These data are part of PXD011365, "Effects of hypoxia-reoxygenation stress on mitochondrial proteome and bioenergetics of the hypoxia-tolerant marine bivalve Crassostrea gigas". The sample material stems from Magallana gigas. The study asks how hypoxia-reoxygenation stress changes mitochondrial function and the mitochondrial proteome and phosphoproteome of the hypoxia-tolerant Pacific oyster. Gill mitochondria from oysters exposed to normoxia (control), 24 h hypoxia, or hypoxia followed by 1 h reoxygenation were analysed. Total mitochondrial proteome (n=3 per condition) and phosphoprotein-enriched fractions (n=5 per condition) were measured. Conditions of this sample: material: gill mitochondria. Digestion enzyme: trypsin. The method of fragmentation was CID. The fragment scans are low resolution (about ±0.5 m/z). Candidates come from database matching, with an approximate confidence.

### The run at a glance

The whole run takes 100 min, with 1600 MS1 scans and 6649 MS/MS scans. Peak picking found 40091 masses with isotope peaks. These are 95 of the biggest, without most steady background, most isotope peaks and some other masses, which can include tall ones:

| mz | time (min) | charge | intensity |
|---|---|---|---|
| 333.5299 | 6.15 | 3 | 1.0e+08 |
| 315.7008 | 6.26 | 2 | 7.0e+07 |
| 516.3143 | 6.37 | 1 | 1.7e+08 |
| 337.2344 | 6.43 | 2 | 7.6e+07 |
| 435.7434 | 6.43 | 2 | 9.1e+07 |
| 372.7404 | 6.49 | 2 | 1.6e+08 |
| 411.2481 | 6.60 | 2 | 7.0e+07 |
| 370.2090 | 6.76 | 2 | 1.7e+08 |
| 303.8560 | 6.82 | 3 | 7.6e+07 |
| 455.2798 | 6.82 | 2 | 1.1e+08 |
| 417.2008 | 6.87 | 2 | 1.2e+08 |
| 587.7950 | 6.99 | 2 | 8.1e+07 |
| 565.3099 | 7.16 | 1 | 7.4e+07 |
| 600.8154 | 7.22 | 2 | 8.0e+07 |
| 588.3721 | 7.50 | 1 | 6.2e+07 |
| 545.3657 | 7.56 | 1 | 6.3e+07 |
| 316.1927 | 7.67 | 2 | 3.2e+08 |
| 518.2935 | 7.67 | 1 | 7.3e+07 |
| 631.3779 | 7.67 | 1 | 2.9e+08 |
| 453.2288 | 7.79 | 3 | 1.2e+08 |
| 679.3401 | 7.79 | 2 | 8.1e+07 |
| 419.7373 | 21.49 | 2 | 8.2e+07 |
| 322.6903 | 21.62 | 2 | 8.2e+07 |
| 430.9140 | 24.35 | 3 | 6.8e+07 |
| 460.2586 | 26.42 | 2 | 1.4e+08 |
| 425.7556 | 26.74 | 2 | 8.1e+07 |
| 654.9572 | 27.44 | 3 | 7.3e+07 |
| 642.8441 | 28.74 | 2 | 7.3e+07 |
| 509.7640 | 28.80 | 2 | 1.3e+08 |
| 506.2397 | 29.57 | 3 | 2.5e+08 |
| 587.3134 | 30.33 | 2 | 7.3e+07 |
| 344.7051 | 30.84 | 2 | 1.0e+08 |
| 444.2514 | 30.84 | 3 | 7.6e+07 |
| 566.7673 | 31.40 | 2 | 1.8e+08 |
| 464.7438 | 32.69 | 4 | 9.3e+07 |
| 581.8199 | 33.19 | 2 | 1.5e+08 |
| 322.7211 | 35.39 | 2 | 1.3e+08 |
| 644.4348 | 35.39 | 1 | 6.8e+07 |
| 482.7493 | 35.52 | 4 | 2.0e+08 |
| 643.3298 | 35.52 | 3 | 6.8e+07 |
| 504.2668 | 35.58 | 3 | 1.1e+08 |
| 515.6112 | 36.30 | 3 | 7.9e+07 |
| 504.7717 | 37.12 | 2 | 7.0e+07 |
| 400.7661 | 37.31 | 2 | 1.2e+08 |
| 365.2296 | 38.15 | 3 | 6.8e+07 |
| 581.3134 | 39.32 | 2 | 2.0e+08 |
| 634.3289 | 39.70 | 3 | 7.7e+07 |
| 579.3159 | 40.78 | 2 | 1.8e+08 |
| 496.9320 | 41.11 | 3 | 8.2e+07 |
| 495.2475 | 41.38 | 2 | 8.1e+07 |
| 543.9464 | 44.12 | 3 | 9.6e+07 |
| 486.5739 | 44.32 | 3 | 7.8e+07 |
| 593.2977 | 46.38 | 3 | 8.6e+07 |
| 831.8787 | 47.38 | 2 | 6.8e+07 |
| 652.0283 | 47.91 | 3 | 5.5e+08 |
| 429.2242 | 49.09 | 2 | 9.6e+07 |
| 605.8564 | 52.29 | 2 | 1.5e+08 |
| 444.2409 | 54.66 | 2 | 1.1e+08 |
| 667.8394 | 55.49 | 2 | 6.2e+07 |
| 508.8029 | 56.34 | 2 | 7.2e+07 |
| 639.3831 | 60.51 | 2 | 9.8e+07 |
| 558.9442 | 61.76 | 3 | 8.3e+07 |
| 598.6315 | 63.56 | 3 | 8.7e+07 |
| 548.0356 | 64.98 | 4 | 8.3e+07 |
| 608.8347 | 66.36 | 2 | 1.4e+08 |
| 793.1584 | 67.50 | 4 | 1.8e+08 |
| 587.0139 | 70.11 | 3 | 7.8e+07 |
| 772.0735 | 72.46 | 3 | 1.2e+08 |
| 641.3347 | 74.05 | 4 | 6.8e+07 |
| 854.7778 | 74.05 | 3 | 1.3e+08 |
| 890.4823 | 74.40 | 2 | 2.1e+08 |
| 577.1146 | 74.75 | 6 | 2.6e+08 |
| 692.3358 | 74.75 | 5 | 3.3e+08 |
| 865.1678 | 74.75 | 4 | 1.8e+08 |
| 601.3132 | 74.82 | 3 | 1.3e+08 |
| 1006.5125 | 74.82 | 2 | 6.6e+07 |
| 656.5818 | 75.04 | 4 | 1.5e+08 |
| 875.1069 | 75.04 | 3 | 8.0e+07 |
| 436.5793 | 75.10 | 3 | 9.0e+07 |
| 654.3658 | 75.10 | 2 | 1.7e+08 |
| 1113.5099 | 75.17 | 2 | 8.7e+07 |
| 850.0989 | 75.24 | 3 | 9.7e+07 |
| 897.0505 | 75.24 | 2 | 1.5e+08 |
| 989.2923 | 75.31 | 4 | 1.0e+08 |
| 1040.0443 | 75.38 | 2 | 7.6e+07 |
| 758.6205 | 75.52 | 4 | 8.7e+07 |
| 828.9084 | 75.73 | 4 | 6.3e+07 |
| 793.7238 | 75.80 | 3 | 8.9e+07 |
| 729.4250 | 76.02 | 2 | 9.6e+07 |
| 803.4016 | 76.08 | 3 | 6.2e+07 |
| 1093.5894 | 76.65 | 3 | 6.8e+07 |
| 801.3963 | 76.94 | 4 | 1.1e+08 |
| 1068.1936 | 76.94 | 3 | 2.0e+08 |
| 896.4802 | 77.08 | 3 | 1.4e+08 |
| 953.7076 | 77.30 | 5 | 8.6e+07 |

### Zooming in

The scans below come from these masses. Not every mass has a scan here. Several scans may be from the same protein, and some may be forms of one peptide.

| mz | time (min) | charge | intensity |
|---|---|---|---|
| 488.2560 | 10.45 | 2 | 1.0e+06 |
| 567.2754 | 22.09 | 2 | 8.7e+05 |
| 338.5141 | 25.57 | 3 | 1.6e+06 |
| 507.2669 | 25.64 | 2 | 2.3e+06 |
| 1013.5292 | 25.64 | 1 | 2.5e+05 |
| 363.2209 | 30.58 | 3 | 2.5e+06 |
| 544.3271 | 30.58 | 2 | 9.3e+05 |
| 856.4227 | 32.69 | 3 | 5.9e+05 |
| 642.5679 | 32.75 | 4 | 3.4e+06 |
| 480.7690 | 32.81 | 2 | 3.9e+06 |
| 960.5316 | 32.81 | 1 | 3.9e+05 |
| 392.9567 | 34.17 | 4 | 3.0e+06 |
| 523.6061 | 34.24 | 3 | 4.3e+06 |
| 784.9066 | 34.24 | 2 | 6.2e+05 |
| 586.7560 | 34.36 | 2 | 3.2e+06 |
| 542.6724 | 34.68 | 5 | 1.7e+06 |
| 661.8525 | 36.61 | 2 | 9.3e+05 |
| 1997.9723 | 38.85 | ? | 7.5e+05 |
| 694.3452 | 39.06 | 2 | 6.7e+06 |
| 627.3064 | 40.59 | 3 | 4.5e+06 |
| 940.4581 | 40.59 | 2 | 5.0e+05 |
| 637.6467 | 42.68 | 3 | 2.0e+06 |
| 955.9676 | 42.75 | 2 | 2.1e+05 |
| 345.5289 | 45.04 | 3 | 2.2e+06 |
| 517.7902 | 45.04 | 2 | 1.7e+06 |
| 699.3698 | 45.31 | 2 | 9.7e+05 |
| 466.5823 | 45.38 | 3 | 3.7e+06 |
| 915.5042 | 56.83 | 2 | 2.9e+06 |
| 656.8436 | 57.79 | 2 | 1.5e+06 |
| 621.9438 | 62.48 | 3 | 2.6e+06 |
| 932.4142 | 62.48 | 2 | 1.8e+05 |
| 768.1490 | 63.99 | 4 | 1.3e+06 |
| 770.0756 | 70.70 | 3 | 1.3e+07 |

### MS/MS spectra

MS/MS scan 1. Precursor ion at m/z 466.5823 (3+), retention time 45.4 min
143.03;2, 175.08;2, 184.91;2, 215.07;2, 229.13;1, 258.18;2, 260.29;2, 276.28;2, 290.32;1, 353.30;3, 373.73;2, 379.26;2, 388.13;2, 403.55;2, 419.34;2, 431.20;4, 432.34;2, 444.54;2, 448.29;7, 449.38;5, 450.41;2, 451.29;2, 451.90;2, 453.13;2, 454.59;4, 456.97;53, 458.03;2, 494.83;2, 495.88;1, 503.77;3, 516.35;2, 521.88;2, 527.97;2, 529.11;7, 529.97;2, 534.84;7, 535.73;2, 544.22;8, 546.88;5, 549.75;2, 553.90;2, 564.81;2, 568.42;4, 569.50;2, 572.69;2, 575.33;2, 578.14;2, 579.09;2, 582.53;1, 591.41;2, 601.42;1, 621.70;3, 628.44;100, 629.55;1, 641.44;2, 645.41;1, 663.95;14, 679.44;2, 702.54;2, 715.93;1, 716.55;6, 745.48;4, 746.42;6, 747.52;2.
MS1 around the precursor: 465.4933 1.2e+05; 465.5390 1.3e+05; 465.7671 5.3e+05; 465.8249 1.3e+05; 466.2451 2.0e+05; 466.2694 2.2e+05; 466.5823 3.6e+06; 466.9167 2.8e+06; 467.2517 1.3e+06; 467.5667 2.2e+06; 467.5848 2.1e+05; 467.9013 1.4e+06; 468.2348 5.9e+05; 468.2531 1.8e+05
Leading candidate: AAYFLIKDAEEK
How sure: firm
From: Cysteine synthase 1 (CGI_10010546, K1P5D4, Magallana gigas)
Peak labels: 591.41: y(5) | 546.88: y(9)++ | 628.44: y(10)++ | 663.95: y(11)++ | 453.13: b(4)

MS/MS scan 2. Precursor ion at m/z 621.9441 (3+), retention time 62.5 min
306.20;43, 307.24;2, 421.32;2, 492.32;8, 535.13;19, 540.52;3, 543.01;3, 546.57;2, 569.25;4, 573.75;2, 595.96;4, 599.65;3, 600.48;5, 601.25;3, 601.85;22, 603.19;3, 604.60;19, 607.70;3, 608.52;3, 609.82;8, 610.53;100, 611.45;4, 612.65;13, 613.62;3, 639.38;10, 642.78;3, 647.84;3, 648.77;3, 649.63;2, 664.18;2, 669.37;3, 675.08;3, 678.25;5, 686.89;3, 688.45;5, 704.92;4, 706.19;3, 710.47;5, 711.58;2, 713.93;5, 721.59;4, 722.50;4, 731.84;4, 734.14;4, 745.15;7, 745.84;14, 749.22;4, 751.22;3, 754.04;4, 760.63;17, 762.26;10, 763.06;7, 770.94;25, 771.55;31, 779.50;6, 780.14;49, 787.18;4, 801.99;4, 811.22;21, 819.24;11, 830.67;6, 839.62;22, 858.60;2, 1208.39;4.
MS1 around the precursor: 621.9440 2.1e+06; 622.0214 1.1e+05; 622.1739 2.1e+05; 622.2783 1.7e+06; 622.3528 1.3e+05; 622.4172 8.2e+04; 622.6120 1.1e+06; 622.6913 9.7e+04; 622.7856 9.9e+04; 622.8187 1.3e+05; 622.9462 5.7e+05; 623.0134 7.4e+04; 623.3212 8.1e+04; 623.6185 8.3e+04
Leading candidate: WGTGNTYMDKAFADMR
How sure: firm
From: VWFA domain-containing protein (A0A8W8KFI3, Magallana gigas)
Peak labels: 306.20: y(2) | 421.32: y(3) | 492.32: y(4) | 639.38: y(5) | 710.47: y(6) | 543.01: y(9)++ | 675.08: y(11)++ | 731.84: y(12)++ | 760.63: y(13)++ | 811.22: y(14)++ | 839.62: y(15)++ | 686.89: b(12)++ | 780.14: b(14)++ | 535.13: y(14)-H2O+++ | 762.26: b(7)-H2O | 604.60: b(11)-H2O++ | 770.94: b(14)-H2O++ | 711.58: y(6) 13C

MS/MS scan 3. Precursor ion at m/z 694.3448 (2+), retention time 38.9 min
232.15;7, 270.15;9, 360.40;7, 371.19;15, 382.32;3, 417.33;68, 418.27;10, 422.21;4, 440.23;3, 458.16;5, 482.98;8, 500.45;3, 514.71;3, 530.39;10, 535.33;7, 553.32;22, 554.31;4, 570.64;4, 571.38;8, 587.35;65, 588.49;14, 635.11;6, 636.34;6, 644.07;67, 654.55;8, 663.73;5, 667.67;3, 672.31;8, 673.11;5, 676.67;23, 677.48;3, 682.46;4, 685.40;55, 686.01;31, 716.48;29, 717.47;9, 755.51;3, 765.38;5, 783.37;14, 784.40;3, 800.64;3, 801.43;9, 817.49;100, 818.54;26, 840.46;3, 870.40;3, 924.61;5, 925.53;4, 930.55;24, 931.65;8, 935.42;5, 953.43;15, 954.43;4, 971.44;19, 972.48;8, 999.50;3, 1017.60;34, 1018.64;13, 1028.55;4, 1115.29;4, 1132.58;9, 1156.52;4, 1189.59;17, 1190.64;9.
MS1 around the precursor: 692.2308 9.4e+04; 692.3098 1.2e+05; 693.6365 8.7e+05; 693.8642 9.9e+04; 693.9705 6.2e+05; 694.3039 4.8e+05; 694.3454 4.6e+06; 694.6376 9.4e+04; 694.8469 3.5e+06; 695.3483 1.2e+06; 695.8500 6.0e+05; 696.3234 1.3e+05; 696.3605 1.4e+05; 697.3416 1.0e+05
Leading candidate: TPGDSITEGIGQGR
How sure: firm
From: Cysteine synthase 1 (CGI_10010546, K1P5D4, Magallana gigas)
Peak labels: 232.15: y(2) | 360.40: y(3) | 417.33: y(4) | 530.39: y(5) | 587.35: y(6) | 716.48: y(7) | 817.49: y(8) | 930.55: y(9) | 1017.60: y(10) | 1132.58: y(11) | 1189.59: y(12) | 644.07: y(13)++ | 371.19: b(4) | 458.16: b(5) | 571.38: b(6) | 672.31: b(7) | 801.43: b(8) | 971.44: b(10) | 1028.55: b(11) | 1156.52: b(12) | 999.50: y(10)-H2O | 440.23: b(5)-H2O | 553.32: b(6)-H2O | 783.37: b(8)-H2O | 840.46: b(9)-H2O | 953.43: b(10)-H2O | 685.40: prec-H2O++ | 418.27: y(4) 13C | 588.49: y(6) 13C | 717.47: y(7) 13C | 818.54: y(8) 13C | 931.65: y(9) 13C | 954.43: b(10)-H2O 13C | 972.48: b(10) 13C | 1018.64: y(10) 13C | 1190.64: y(12) 13C

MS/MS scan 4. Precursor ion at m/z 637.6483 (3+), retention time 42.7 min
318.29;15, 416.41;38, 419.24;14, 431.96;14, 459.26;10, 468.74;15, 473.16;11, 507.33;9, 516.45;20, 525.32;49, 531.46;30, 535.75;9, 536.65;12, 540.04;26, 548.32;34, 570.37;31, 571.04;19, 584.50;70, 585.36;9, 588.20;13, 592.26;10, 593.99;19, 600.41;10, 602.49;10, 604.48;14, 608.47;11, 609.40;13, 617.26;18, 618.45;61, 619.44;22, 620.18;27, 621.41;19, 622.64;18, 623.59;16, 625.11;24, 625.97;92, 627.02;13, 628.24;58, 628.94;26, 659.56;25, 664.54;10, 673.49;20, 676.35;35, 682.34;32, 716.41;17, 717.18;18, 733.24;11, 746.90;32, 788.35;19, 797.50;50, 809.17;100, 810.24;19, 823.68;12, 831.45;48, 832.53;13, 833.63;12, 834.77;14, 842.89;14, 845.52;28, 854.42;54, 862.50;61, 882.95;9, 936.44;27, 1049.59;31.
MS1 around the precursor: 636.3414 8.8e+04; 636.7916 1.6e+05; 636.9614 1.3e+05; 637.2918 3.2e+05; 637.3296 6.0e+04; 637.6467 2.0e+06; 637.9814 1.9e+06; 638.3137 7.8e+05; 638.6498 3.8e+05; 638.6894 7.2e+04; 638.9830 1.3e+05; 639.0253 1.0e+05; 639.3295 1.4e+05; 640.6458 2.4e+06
Leading candidate: AHIETTGPEIWQETNGK
How sure: firm
From: Cysteine synthase 1 (CGI_10010546, K1P5D4, Magallana gigas)
Peak labels: 318.29: y(3) | 419.24: y(4) | 548.32: y(5) | 676.35: y(6) | 862.50: y(7) | 431.96: y(7)++ | 936.44: b(9) | 468.74: b(9)++ | 1049.59: b(10) | 525.32: b(10)++ | 618.45: b(11)++ | 682.34: b(12)++ | 746.90: b(13)++ | 797.50: b(14)++ | 854.42: b(15)++ | 882.95: b(16)++ | 516.45: b(10)-H2O++ | 673.49: b(12)-H2O++ | 845.52: b(15)-H2O++ or y(7)-NH3

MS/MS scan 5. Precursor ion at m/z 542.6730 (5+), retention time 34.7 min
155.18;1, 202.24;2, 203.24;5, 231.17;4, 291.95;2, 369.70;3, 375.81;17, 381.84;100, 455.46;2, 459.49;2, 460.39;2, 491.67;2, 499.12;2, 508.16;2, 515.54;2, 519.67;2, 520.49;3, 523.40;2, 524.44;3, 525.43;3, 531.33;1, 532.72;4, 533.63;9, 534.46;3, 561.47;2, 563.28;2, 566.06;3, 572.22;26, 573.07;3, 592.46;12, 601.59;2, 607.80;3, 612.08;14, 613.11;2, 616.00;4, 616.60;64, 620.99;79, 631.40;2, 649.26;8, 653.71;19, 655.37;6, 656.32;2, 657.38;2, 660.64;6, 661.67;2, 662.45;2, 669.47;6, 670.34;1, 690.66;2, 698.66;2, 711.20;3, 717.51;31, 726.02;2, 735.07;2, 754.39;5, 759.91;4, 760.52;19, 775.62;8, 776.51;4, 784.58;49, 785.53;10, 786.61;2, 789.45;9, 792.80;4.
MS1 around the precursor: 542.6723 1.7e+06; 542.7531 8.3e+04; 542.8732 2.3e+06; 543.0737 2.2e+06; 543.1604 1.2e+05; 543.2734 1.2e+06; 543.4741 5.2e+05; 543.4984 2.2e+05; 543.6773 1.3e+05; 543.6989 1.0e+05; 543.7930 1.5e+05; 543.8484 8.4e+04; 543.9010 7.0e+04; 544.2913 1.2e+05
Leading candidate: no reliable match

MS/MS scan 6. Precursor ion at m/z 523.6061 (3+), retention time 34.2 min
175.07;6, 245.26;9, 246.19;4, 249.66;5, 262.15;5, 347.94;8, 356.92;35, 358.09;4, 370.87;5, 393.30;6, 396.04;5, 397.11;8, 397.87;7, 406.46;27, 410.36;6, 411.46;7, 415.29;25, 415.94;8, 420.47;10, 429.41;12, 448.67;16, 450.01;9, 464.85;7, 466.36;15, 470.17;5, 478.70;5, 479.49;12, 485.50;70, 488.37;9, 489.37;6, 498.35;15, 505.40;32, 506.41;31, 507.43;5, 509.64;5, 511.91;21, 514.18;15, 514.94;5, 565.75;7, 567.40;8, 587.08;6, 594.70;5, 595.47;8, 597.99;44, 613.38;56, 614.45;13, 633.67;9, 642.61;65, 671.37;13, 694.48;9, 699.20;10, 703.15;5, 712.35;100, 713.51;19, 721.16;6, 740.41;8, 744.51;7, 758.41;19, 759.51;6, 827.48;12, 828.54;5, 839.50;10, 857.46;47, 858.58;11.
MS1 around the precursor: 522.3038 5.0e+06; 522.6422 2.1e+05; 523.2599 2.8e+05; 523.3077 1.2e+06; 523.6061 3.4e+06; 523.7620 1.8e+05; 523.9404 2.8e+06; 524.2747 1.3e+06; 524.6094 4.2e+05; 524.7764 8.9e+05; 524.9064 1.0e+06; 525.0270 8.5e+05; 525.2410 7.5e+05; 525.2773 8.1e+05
Leading candidate: DGINRDSVVDTIHK
How sure: firm
From: VWFA domain-containing protein (A0A8W8KFI3, Magallana gigas)
Peak labels: 498.35: y(4) | 249.66: y(4)++ | 613.38: y(5) | 712.35: y(6) | 356.92: y(6)++ | 406.46: y(7)++ | 450.01: y(8)++ | 642.61: y(11)++ | 699.20: y(12)++ | 466.36: y(12)+++ | 485.50: y(13)+++ | 671.37: b(6) | 758.41: b(7) | 857.46: b(8) | 429.41: b(8)++ | 694.48: y(6)-H2O | 740.41: b(7)-H2O | 420.47: b(8)-H2O++ | 614.45: y(5) 13C | 713.51: y(6) 13C | 759.51: b(7) 13C | 858.58: b(8) 13C

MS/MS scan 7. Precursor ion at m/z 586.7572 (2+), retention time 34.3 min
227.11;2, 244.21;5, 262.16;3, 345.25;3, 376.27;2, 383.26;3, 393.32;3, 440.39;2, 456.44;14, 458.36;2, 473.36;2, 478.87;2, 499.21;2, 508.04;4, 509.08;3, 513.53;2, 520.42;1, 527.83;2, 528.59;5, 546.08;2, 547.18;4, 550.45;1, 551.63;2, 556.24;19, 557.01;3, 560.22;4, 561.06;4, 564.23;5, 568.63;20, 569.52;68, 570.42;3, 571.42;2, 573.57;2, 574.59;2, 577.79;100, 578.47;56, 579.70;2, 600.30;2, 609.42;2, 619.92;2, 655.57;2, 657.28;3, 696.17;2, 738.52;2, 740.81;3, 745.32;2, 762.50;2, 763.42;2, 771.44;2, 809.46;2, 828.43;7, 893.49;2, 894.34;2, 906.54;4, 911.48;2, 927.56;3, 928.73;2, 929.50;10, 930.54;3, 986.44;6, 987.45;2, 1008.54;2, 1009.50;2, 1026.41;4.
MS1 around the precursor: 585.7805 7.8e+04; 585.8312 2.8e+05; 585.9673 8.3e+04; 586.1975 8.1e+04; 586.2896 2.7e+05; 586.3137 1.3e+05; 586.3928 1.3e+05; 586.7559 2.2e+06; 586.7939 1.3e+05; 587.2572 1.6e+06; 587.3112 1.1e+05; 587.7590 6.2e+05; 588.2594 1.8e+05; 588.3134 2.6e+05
Leading candidate: WGTGNTYMDK
How sure: firm
From: VWFA domain-containing protein (A0A8W8KFI3, Magallana gigas)
Peak labels: 262.16: y(2) | 393.32: y(3) | 556.24: y(4) | 657.28: y(5) | 828.43: y(7) | 929.50: y(8) | 986.44: y(9) | 345.25: b(3) | 1026.41: b(9) | 376.27: y(3)-NH3 | 456.44: y(8)-H2O++ | 600.30: b(6)-NH3 | 763.42: b(7)-NH3 | 577.79: prec-H2O++ | 930.54: y(8) 13C | 987.45: y(9) 13C

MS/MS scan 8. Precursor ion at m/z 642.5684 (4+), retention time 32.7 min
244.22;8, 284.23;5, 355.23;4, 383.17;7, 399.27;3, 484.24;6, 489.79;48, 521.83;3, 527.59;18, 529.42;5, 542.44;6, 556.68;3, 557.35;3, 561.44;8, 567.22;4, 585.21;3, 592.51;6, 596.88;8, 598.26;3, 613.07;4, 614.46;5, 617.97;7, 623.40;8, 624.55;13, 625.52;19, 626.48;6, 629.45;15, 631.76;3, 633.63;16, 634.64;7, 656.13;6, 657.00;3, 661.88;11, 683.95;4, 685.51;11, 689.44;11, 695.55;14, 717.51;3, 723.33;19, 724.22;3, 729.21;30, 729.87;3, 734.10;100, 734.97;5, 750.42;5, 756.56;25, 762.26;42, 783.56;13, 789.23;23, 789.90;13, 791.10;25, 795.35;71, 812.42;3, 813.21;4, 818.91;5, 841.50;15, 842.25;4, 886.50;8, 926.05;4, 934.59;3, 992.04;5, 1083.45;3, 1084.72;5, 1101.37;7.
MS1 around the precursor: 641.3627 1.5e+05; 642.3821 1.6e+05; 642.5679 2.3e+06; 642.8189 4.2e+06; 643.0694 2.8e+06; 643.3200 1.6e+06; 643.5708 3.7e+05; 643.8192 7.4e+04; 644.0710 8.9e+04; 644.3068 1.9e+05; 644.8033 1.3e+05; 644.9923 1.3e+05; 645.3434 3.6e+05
Leading candidate: IAVVTTDGETNPGGADSYTKEEGKK
How sure: firm
From: a variant or close relative of VWFA domain-containing protein (A0A8W8KFI3, Magallana gigas)
Peak labels: 685.51: y(13)++ | 734.10: y(14)++ | 489.79: y(14)+++ | 791.10: y(15)++ | 527.59: y(15)+++ | 841.50: y(16)++ | 561.44: y(16)+++ | 934.59: y(18)++ | 992.04: y(19)++ | 661.88: y(19)+++ | 695.55: y(20)+++ | 729.21: y(21)+++ | 762.26: y(22)+++ | 795.35: y(23)+++ | 284.23: b(3) | 383.17: b(4) | 484.24: b(5) | 886.50: b(9)

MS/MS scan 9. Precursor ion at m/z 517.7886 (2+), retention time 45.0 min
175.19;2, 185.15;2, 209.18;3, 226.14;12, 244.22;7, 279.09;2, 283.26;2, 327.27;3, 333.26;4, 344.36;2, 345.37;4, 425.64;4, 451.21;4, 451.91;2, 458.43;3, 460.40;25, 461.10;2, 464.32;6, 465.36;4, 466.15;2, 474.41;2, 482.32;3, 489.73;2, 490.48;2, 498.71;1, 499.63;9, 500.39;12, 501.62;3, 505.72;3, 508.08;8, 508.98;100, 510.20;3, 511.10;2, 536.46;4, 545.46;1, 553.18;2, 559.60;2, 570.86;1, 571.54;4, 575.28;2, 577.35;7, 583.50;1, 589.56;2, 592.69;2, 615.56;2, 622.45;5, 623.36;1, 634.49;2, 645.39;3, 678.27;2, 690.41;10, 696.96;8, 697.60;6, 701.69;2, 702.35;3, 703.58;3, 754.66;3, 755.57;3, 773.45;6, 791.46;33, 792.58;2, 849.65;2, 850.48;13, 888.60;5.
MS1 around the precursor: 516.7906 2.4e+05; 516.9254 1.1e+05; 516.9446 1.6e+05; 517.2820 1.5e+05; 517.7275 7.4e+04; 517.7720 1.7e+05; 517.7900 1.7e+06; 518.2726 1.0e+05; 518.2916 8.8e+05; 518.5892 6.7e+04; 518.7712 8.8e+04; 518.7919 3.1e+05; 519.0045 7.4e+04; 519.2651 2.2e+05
Leading candidate: DKTLIMWK
How sure: firm
From: Small ribosomal subunit protein RACK1 (CGI_10025934, K1RV41, Magallana gigas)
Peak labels: 333.26: y(2) | 464.32: y(3) | 577.35: y(4) | 690.41: y(5) | 791.46: y(6) | 460.40: y(7)++ | 244.22: b(2) | 345.37: b(3) | 458.43: b(4) | 571.54: b(5) | 702.35: b(6) | 888.60: b(7) | 773.45: y(6)-H2O | 226.14: b(2)-H2O | 327.27: b(3)-H2O | 508.98: prec-H2O++ | 792.58: y(6) 13C

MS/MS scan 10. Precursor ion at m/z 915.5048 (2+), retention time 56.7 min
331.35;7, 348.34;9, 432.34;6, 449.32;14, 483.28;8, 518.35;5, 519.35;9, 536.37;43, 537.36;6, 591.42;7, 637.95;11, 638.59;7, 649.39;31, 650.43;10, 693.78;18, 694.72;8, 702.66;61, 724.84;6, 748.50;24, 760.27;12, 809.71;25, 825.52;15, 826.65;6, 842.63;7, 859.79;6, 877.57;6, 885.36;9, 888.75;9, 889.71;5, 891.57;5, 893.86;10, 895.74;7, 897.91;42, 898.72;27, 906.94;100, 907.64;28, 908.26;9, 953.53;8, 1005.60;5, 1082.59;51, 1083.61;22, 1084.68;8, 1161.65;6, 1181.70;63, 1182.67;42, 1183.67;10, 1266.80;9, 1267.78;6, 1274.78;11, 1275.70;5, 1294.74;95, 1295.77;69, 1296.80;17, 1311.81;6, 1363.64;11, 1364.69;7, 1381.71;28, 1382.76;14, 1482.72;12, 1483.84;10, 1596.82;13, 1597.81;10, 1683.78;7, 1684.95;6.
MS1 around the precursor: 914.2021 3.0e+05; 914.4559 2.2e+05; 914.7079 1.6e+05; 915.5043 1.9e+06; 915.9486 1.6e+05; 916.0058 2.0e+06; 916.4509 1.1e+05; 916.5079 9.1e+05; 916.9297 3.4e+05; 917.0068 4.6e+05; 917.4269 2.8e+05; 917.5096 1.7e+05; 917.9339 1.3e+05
Leading candidate: IVVDELRQEVLSTNSK
How sure: firm
From: Small ribosomal subunit protein RACK1 (CGI_10025934, K1RV41, Magallana gigas)
Peak labels: 348.34: y(3) | 449.32: y(4) | 536.37: y(5) | 649.39: y(6) | 748.50: y(7) | 877.57: y(8) | 1005.60: y(9) | 1161.65: y(10) | 1274.78: y(11) | 637.95: y(11)++ | 702.66: y(12)++ | 760.27: y(13)++ | 809.71: y(14)++ | 825.52: b(7) | 953.53: b(8) | 1082.59: b(9) | 1181.70: b(10) | 591.42: b(10)++ | 1294.74: b(11) | 1381.71: b(12) | 1482.72: b(13) | 1596.82: b(14) | 1683.78: b(15) | 842.63: b(15)++ | 331.35: y(3)-NH3 | 432.34: y(4)-NH3 | 518.35: y(5)-H2O | 519.35: y(5)-NH3 | 1363.64: b(12)-H2O | 1266.80: a(11) | 906.94: prec-H2O++ | 537.36: y(5) 13C | 650.43: y(6) 13C | 826.65: b(7) 13C | 1083.61: b(9) 13C | 1182.67: b(10) 13C | 1275.70: y(11) 13C | 1295.77: b(11) 13C | 1382.76: b(12) 13C | 1483.84: b(13) 13C | 1597.81: b(14) 13C | 1684.95: b(15) 13C

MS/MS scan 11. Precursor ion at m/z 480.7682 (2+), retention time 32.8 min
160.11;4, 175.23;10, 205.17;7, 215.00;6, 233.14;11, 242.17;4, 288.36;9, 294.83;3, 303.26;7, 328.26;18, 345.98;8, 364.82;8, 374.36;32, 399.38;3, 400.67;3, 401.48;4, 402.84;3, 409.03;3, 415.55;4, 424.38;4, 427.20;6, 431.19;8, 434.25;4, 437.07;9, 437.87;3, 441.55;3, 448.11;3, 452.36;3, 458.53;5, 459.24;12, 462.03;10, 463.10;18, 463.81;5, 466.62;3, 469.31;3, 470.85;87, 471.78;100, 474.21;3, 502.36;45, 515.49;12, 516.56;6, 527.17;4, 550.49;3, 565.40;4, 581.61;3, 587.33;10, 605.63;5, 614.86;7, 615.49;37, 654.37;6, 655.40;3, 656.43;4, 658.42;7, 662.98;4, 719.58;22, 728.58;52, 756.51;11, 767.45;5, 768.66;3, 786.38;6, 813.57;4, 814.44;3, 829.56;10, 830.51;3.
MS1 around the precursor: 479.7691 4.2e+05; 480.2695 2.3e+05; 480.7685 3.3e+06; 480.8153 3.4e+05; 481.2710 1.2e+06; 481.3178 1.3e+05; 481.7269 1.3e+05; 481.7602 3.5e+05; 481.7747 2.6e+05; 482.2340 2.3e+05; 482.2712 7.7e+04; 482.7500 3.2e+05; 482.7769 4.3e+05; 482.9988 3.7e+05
Leading candidate: MTLLQAQR
How sure: firm
From: VWFA domain-containing protein (A0A8W8KFI3, Magallana gigas)
Peak labels: 175.23: y(1) | 303.26: y(2) | 374.36: y(3) | 502.36: y(4) | 615.49: y(5) | 728.58: y(6) | 829.56: y(7) | 233.14: b(2) | 459.24: b(4) | 587.33: b(5) | 658.42: b(6) | 328.26: b(3)-H2O | 205.17: a(2) | 471.78: prec-H2O++ | 830.51: y(7) 13C

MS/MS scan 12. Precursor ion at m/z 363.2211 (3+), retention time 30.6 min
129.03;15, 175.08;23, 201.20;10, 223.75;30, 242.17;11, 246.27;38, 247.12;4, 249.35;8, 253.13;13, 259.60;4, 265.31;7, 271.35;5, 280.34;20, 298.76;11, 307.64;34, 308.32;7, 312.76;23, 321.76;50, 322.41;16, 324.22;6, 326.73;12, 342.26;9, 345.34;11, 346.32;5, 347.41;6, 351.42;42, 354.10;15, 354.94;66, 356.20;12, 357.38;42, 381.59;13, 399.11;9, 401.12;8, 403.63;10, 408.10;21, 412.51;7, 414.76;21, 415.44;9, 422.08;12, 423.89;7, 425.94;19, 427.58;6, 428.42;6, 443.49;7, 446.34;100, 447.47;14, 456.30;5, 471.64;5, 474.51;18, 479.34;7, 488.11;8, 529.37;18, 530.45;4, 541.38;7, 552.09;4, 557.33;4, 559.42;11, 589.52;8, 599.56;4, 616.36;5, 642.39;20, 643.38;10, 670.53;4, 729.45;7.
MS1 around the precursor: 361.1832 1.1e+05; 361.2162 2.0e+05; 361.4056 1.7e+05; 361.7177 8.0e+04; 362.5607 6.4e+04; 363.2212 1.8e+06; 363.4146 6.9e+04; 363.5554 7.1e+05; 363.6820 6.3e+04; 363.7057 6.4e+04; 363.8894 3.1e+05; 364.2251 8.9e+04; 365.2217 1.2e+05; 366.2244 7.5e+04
Leading candidate: LKASELSLAR
How sure: firm
From: Tektin (A0A8W8N7D1, Magallana gigas)
Peak labels: 175.08: y(1) | 246.27: y(2) | 446.34: y(4) | 223.75: y(4)++ | 559.42: y(5) | 280.34: y(5)++ | 423.89: y(8)++ | 488.11: y(9)++ | 242.17: b(2) | 529.37: b(5) | 265.31: b(5)++ | 642.39: b(6) | 321.76: b(6)++ | 729.45: b(7) | 422.08: b(8)++ | 342.26: y(3)-NH3 | 312.76: b(6)-H2O++ | 357.38: prec-H2O+++ | 447.47: y(4) 13C | 530.45: b(5) 13C | 643.38: b(6) 13C

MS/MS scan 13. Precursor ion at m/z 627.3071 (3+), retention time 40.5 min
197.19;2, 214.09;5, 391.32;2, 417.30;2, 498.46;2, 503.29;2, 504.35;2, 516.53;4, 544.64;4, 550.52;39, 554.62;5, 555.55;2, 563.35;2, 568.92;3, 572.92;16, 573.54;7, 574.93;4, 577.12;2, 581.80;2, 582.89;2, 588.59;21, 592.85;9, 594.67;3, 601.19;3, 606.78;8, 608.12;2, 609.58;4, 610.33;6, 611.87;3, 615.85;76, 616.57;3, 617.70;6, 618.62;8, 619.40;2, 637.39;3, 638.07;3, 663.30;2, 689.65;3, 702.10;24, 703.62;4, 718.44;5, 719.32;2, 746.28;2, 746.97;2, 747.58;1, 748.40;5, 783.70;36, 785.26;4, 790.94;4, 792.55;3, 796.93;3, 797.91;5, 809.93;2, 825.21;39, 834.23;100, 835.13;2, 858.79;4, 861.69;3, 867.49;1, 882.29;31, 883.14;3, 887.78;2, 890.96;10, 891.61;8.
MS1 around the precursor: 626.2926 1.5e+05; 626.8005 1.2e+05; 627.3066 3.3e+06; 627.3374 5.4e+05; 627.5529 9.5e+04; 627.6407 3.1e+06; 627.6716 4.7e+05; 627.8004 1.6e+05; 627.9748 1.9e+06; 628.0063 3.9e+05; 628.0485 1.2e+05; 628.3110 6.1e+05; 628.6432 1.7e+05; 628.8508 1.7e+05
Leading candidate: VNTYEELRENELQDK
How sure: firm
From: a variant or close relative of VWFA domain-containing protein (A0A8W8KFI3, Magallana gigas)
Peak labels: 572.92: y(9)++ | 637.39: y(10)++ | 702.10: y(11)++ | 783.70: y(12)++ | 834.23: y(13)++ | 890.96: y(14)++ | 214.09: b(2) | 197.19: b(2)-NH3 | 615.85: b(10)-H2O++

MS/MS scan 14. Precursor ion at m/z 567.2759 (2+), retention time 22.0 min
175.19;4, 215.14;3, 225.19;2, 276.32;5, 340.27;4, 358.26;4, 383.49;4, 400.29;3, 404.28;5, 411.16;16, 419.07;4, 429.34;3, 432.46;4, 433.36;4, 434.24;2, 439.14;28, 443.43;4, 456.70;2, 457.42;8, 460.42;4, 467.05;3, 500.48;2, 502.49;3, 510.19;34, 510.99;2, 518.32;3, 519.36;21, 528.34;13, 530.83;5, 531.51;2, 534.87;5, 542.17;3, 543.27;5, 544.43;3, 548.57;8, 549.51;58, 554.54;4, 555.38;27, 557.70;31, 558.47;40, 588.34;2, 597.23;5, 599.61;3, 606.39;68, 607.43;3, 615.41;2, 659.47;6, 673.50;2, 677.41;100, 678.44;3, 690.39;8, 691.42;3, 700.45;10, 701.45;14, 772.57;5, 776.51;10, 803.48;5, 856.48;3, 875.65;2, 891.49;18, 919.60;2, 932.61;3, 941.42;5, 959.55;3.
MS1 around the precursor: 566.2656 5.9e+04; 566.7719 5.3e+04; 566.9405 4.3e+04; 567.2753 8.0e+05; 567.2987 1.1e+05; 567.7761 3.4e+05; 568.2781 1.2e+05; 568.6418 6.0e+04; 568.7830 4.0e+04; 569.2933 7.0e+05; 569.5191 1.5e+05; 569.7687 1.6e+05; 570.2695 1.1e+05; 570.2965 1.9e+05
Leading candidate: ELDVASDQTR
How sure: firm
From: a variant or close relative of VWFA domain-containing protein (A0A8W8KFI3, Magallana gigas)
Peak labels: 175.19: y(1) | 276.32: y(2) | 404.28: y(3) | 519.36: y(4) | 606.39: y(5) | 677.41: y(6) | 776.51: y(7) | 891.49: y(8) | 358.26: b(3) | 457.42: b(4) | 528.34: b(5) | 615.41: b(6) | 959.55: b(9) | 588.34: y(5)-H2O | 659.47: y(6)-H2O | 225.19: b(2)-H2O | 340.27: b(3)-H2O | 215.14: a(2) | 429.34: a(4) | 558.47: prec-H2O++ | 607.43: y(5) 13C | 678.44: y(6) 13C

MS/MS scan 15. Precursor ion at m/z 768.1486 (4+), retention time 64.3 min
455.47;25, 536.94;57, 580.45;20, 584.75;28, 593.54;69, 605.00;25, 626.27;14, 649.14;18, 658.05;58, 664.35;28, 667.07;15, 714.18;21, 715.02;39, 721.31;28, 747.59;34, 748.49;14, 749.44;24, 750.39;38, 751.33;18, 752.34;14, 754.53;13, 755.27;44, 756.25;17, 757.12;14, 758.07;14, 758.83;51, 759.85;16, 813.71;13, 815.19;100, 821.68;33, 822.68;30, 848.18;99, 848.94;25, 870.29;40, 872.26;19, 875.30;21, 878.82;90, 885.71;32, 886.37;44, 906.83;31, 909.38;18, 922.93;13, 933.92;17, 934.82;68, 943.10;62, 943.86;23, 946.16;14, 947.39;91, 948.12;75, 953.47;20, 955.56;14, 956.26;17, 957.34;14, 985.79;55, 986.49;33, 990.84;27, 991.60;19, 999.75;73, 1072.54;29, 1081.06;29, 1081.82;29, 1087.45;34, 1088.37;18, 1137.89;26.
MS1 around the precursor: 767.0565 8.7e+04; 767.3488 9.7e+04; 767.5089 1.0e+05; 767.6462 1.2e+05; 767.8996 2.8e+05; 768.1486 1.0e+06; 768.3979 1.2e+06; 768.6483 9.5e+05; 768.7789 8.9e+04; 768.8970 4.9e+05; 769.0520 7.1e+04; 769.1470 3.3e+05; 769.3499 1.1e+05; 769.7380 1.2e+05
Leading candidate: GHGDPNAM[Oxidation]LYLENSQVPTALKETEVLVK
How sure: good
From: Enoyl-[acyl-carrier-protein] reductase, mitochondrial (A0A8W8JBB1, Magallana gigas)
Peak labels: 714.18: y(13)++ | 821.68: y(15)++ | 878.82: y(16)++ | 943.10: y(17)++ | 999.75: y(18)++ | 1081.06: y(19)++ | 721.31: y(19)+++ | 1137.89: y(20)++ | 649.14: b(7) | 909.38: b(9) | 455.47: b(9)++ | 1072.54: b(10) | 536.94: b(10)++ | 593.54: b(11)++ | 658.05: b(12)++ | 715.02: b(13)++ | 872.26: b(16)++ | 749.44: b(14)-H2O++

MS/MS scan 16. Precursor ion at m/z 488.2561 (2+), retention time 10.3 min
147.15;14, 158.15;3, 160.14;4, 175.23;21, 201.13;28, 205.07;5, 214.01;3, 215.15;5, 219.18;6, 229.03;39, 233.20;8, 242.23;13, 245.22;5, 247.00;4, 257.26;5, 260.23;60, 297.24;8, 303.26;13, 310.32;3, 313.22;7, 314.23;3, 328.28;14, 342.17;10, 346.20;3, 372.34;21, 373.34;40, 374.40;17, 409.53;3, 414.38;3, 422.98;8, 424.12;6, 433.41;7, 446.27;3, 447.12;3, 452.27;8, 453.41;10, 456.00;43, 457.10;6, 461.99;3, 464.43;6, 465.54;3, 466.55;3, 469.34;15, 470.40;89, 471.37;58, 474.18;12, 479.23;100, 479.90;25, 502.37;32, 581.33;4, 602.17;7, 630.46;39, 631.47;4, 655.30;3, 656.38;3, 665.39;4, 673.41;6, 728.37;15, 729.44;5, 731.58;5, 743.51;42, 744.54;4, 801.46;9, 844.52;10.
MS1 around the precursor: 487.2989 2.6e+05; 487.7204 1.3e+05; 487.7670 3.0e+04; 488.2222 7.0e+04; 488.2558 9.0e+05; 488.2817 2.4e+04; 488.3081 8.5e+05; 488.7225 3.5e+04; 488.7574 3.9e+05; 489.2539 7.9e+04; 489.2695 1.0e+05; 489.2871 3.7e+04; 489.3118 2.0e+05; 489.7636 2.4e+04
Leading candidate: MTLQQAQR
How sure: firm
From: a variant or close relative of VWFA domain-containing protein (A0A8W8KFI3, Magallana gigas)
Peak labels: 175.23: y(1) | 303.26: y(2) | 502.37: y(4) | 630.46: y(5) | 743.51: y(6) | 372.34: y(6)++ | 844.52: y(7) | 422.98: y(7)++ | 233.20: b(2) | 346.20: b(3) | 474.18: b(4) | 673.41: b(6) | 801.46: b(7) | 158.15: y(1)-NH3 | 215.15: b(2)-H2O | 328.28: b(3)-H2O | 656.38: b(6)-NH3 | 479.23: prec-H2O++ | 631.47: y(5) 13C | 744.54: y(6) 13C

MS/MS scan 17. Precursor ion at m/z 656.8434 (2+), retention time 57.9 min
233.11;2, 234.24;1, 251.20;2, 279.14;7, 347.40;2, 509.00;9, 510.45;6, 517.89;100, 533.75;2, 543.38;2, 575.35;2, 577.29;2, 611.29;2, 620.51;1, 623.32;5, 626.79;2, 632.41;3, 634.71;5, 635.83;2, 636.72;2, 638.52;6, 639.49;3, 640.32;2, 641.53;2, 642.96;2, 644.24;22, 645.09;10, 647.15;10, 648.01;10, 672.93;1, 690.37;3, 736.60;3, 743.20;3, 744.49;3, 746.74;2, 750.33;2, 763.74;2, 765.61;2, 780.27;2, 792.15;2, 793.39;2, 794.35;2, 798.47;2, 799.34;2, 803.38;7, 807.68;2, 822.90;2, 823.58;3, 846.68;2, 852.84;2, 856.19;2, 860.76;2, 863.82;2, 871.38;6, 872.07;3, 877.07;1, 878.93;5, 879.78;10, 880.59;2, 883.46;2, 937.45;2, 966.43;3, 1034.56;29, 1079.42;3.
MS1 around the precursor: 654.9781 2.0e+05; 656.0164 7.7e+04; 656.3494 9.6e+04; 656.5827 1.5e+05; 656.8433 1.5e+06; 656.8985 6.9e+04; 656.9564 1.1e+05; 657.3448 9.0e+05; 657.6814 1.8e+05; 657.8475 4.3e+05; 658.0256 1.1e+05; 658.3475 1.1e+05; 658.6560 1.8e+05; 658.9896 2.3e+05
Leading candidate: YDPNSLLYISK
How sure: firm
From: AB hydrolase-1 domain-containing protein (A0A8W8KUF1, Magallana gigas)
Peak labels: 510.45: y(4) | 623.32: y(5) | 736.60: y(6) | 823.58: y(7) | 1034.56: y(9) | 517.89: y(9)++ | 279.14: b(2) | 690.37: b(6) | 803.38: b(7) | 966.43: b(8) | 1079.42: b(9) | 509.00: y(9)-H2O++ | 251.20: a(2)

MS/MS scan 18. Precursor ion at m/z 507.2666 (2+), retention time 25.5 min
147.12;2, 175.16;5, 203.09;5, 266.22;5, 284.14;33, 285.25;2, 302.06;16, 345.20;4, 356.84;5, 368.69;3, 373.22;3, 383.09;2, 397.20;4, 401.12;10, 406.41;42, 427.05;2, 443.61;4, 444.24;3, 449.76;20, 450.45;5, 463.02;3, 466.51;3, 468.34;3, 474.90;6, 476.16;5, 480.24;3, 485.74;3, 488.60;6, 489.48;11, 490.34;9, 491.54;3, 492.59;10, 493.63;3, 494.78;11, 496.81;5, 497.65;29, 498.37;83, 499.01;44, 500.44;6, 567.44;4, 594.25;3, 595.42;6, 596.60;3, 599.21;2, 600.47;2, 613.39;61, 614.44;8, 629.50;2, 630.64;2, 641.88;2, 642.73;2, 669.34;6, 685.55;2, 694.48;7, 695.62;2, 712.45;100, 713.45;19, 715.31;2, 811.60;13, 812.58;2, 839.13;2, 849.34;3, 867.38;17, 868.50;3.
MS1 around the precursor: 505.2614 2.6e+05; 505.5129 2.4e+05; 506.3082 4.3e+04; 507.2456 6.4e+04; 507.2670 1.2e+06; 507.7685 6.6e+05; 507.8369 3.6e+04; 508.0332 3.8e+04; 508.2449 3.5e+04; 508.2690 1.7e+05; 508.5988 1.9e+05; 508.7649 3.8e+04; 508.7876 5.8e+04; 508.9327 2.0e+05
Compared with scan 6, this peptide measures about 555.28 Da lighter. The peaks in common include that scan's y(5), y(6), y(7)++ and y(8)++. Shifted by that mass: that scan's b(7) to 203.09 (b(2) here), b(8) to 302.06 (b(3) here).
Leading candidate: DSVVDTIHK
How sure: firm
From: VWFA domain-containing protein (A0A8W8KFI3, Magallana gigas)
Peak labels: 147.12: y(1) | 284.14: y(2) | 397.20: y(3) | 613.39: y(5) | 712.45: y(6) | 811.60: y(7) | 406.41: y(7)++ | 449.76: y(8)++ | 203.09: b(2) | 302.06: b(3) | 401.12: b(4) | 867.38: b(8) | 266.22: y(2)-H2O | 480.24: y(4)-H2O | 595.42: y(5)-H2O | 694.48: y(6)-H2O | 599.21: b(6)-H2O | 849.34: b(8)-H2O | 175.16: a(2) | 596.60: y(5)-H2O 13C | 614.44: y(5) 13C | 695.62: y(6)-H2O 13C | 713.45: y(6) 13C | 812.58: y(7) 13C | 868.50: b(8) 13C

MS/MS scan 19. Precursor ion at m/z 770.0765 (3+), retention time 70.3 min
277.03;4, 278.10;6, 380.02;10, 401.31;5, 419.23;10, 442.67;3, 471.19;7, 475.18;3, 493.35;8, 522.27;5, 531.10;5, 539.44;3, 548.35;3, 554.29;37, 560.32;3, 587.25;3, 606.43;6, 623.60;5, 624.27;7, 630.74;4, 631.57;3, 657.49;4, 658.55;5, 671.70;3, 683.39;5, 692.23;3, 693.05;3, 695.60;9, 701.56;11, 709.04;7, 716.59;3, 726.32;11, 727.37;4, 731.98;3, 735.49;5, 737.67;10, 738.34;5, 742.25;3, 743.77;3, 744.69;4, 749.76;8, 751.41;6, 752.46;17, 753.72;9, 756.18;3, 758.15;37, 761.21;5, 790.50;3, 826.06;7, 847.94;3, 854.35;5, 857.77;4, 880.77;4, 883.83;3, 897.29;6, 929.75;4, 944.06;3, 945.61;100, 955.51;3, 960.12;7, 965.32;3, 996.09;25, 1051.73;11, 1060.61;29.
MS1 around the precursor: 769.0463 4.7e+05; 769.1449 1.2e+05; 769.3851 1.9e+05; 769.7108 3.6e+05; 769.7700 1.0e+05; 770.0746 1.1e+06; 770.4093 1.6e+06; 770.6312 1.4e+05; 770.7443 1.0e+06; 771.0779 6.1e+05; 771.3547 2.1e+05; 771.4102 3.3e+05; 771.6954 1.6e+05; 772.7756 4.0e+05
Leading candidate: unidentified

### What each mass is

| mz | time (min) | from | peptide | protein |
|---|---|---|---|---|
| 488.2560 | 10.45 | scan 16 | MTLQQAQR | a variant or close relative of VWFA domain-containing protein (A0A8W8KFI3) |
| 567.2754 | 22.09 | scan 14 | ELDVASDQTR | a variant or close relative of VWFA domain-containing protein (A0A8W8KFI3) |
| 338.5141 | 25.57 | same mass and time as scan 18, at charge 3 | DSVVDTIHK | VWFA domain-containing protein (A0A8W8KFI3) |
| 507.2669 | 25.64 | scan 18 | DSVVDTIHK | VWFA domain-containing protein (A0A8W8KFI3) |
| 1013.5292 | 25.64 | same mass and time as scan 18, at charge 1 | DSVVDTIHK | VWFA domain-containing protein (A0A8W8KFI3) |
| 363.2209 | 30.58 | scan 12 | LKASELSLAR | Tektin (A0A8W8N7D1) |
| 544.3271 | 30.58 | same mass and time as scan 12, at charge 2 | LKASELSLAR | Tektin (A0A8W8N7D1) |
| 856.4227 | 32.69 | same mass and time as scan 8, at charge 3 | IAVVTTDGETNPGGADSYTKEEGKK | a variant or close relative of VWFA domain-containing protein (A0A8W8KFI3) |
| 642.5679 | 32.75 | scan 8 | IAVVTTDGETNPGGADSYTKEEGKK | a variant or close relative of VWFA domain-containing protein (A0A8W8KFI3) |
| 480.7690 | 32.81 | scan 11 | MTLLQAQR | VWFA domain-containing protein (A0A8W8KFI3) |
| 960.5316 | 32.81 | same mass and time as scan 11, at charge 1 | MTLLQAQR | VWFA domain-containing protein (A0A8W8KFI3) |
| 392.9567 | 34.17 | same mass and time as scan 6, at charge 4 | DGINRDSVVDTIHK | VWFA domain-containing protein (A0A8W8KFI3) |
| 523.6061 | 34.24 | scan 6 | DGINRDSVVDTIHK | VWFA domain-containing protein (A0A8W8KFI3) |
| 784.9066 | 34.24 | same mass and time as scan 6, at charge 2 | DGINRDSVVDTIHK | VWFA domain-containing protein (A0A8W8KFI3) |
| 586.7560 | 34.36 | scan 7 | WGTGNTYMDK | VWFA domain-containing protein (A0A8W8KFI3) |
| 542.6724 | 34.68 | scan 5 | unknown | - |
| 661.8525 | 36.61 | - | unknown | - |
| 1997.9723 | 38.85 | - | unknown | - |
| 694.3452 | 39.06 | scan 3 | TPGDSITEGIGQGR | Cysteine synthase 1 (K1P5D4) |
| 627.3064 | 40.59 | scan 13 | VNTYEELRENELQDK | a variant or close relative of VWFA domain-containing protein (A0A8W8KFI3) |
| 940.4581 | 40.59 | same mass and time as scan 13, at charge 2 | VNTYEELRENELQDK | a variant or close relative of VWFA domain-containing protein (A0A8W8KFI3) |
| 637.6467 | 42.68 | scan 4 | AHIETTGPEIWQETNGK | Cysteine synthase 1 (K1P5D4) |
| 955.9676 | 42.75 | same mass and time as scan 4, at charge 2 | AHIETTGPEIWQETNGK | Cysteine synthase 1 (K1P5D4) |
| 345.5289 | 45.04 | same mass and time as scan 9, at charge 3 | DKTLIMWK | Small ribosomal subunit protein RACK1 (K1RV41) |
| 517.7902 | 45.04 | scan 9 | DKTLIMWK | Small ribosomal subunit protein RACK1 (K1RV41) |
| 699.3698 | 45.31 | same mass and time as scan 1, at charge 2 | AAYFLIKDAEEK | Cysteine synthase 1 (K1P5D4) |
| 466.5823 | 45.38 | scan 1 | AAYFLIKDAEEK | Cysteine synthase 1 (K1P5D4) |
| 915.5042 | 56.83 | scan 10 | IVVDELRQEVLSTNSK | Small ribosomal subunit protein RACK1 (K1RV41) |
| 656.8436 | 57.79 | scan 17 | YDPNSLLYISK | AB hydrolase-1 domain-containing protein (A0A8W8KUF1) |
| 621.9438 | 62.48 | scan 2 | WGTGNTYMDKAFADMR | VWFA domain-containing protein (A0A8W8KFI3) |
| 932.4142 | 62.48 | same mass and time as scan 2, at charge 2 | WGTGNTYMDKAFADMR | VWFA domain-containing protein (A0A8W8KFI3) |
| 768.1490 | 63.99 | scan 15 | GHGDPNAM[Oxidation]LYLENSQVPTALKETEVLVK | Enoyl-[acyl-carrier-protein] reductase, mitochondrial (A0A8W8JBB1) |
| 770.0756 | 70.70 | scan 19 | unknown | - |

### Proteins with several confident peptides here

- Scans 1, 3 and 4: 3 peptides of Cysteine synthase 1 (CGI_10010546, K1P5D4, Magallana gigas). These scans cover residues 73-84, 181-197 and 249-262 of its 392 residues.
- Scans 2, 6, 7, 8, 11, 13, 14, 16 and 18: 9 peptides of VWFA domain-containing protein (A0A8W8KFI3, Magallana gigas) or of its close relatives.
- Scans 9 and 10: 2 peptides of Small ribosomal subunit protein RACK1 (CGI_10025934, K1RV41, Magallana gigas). These scans cover residues 37-44 and 265-280 of its 317 residues.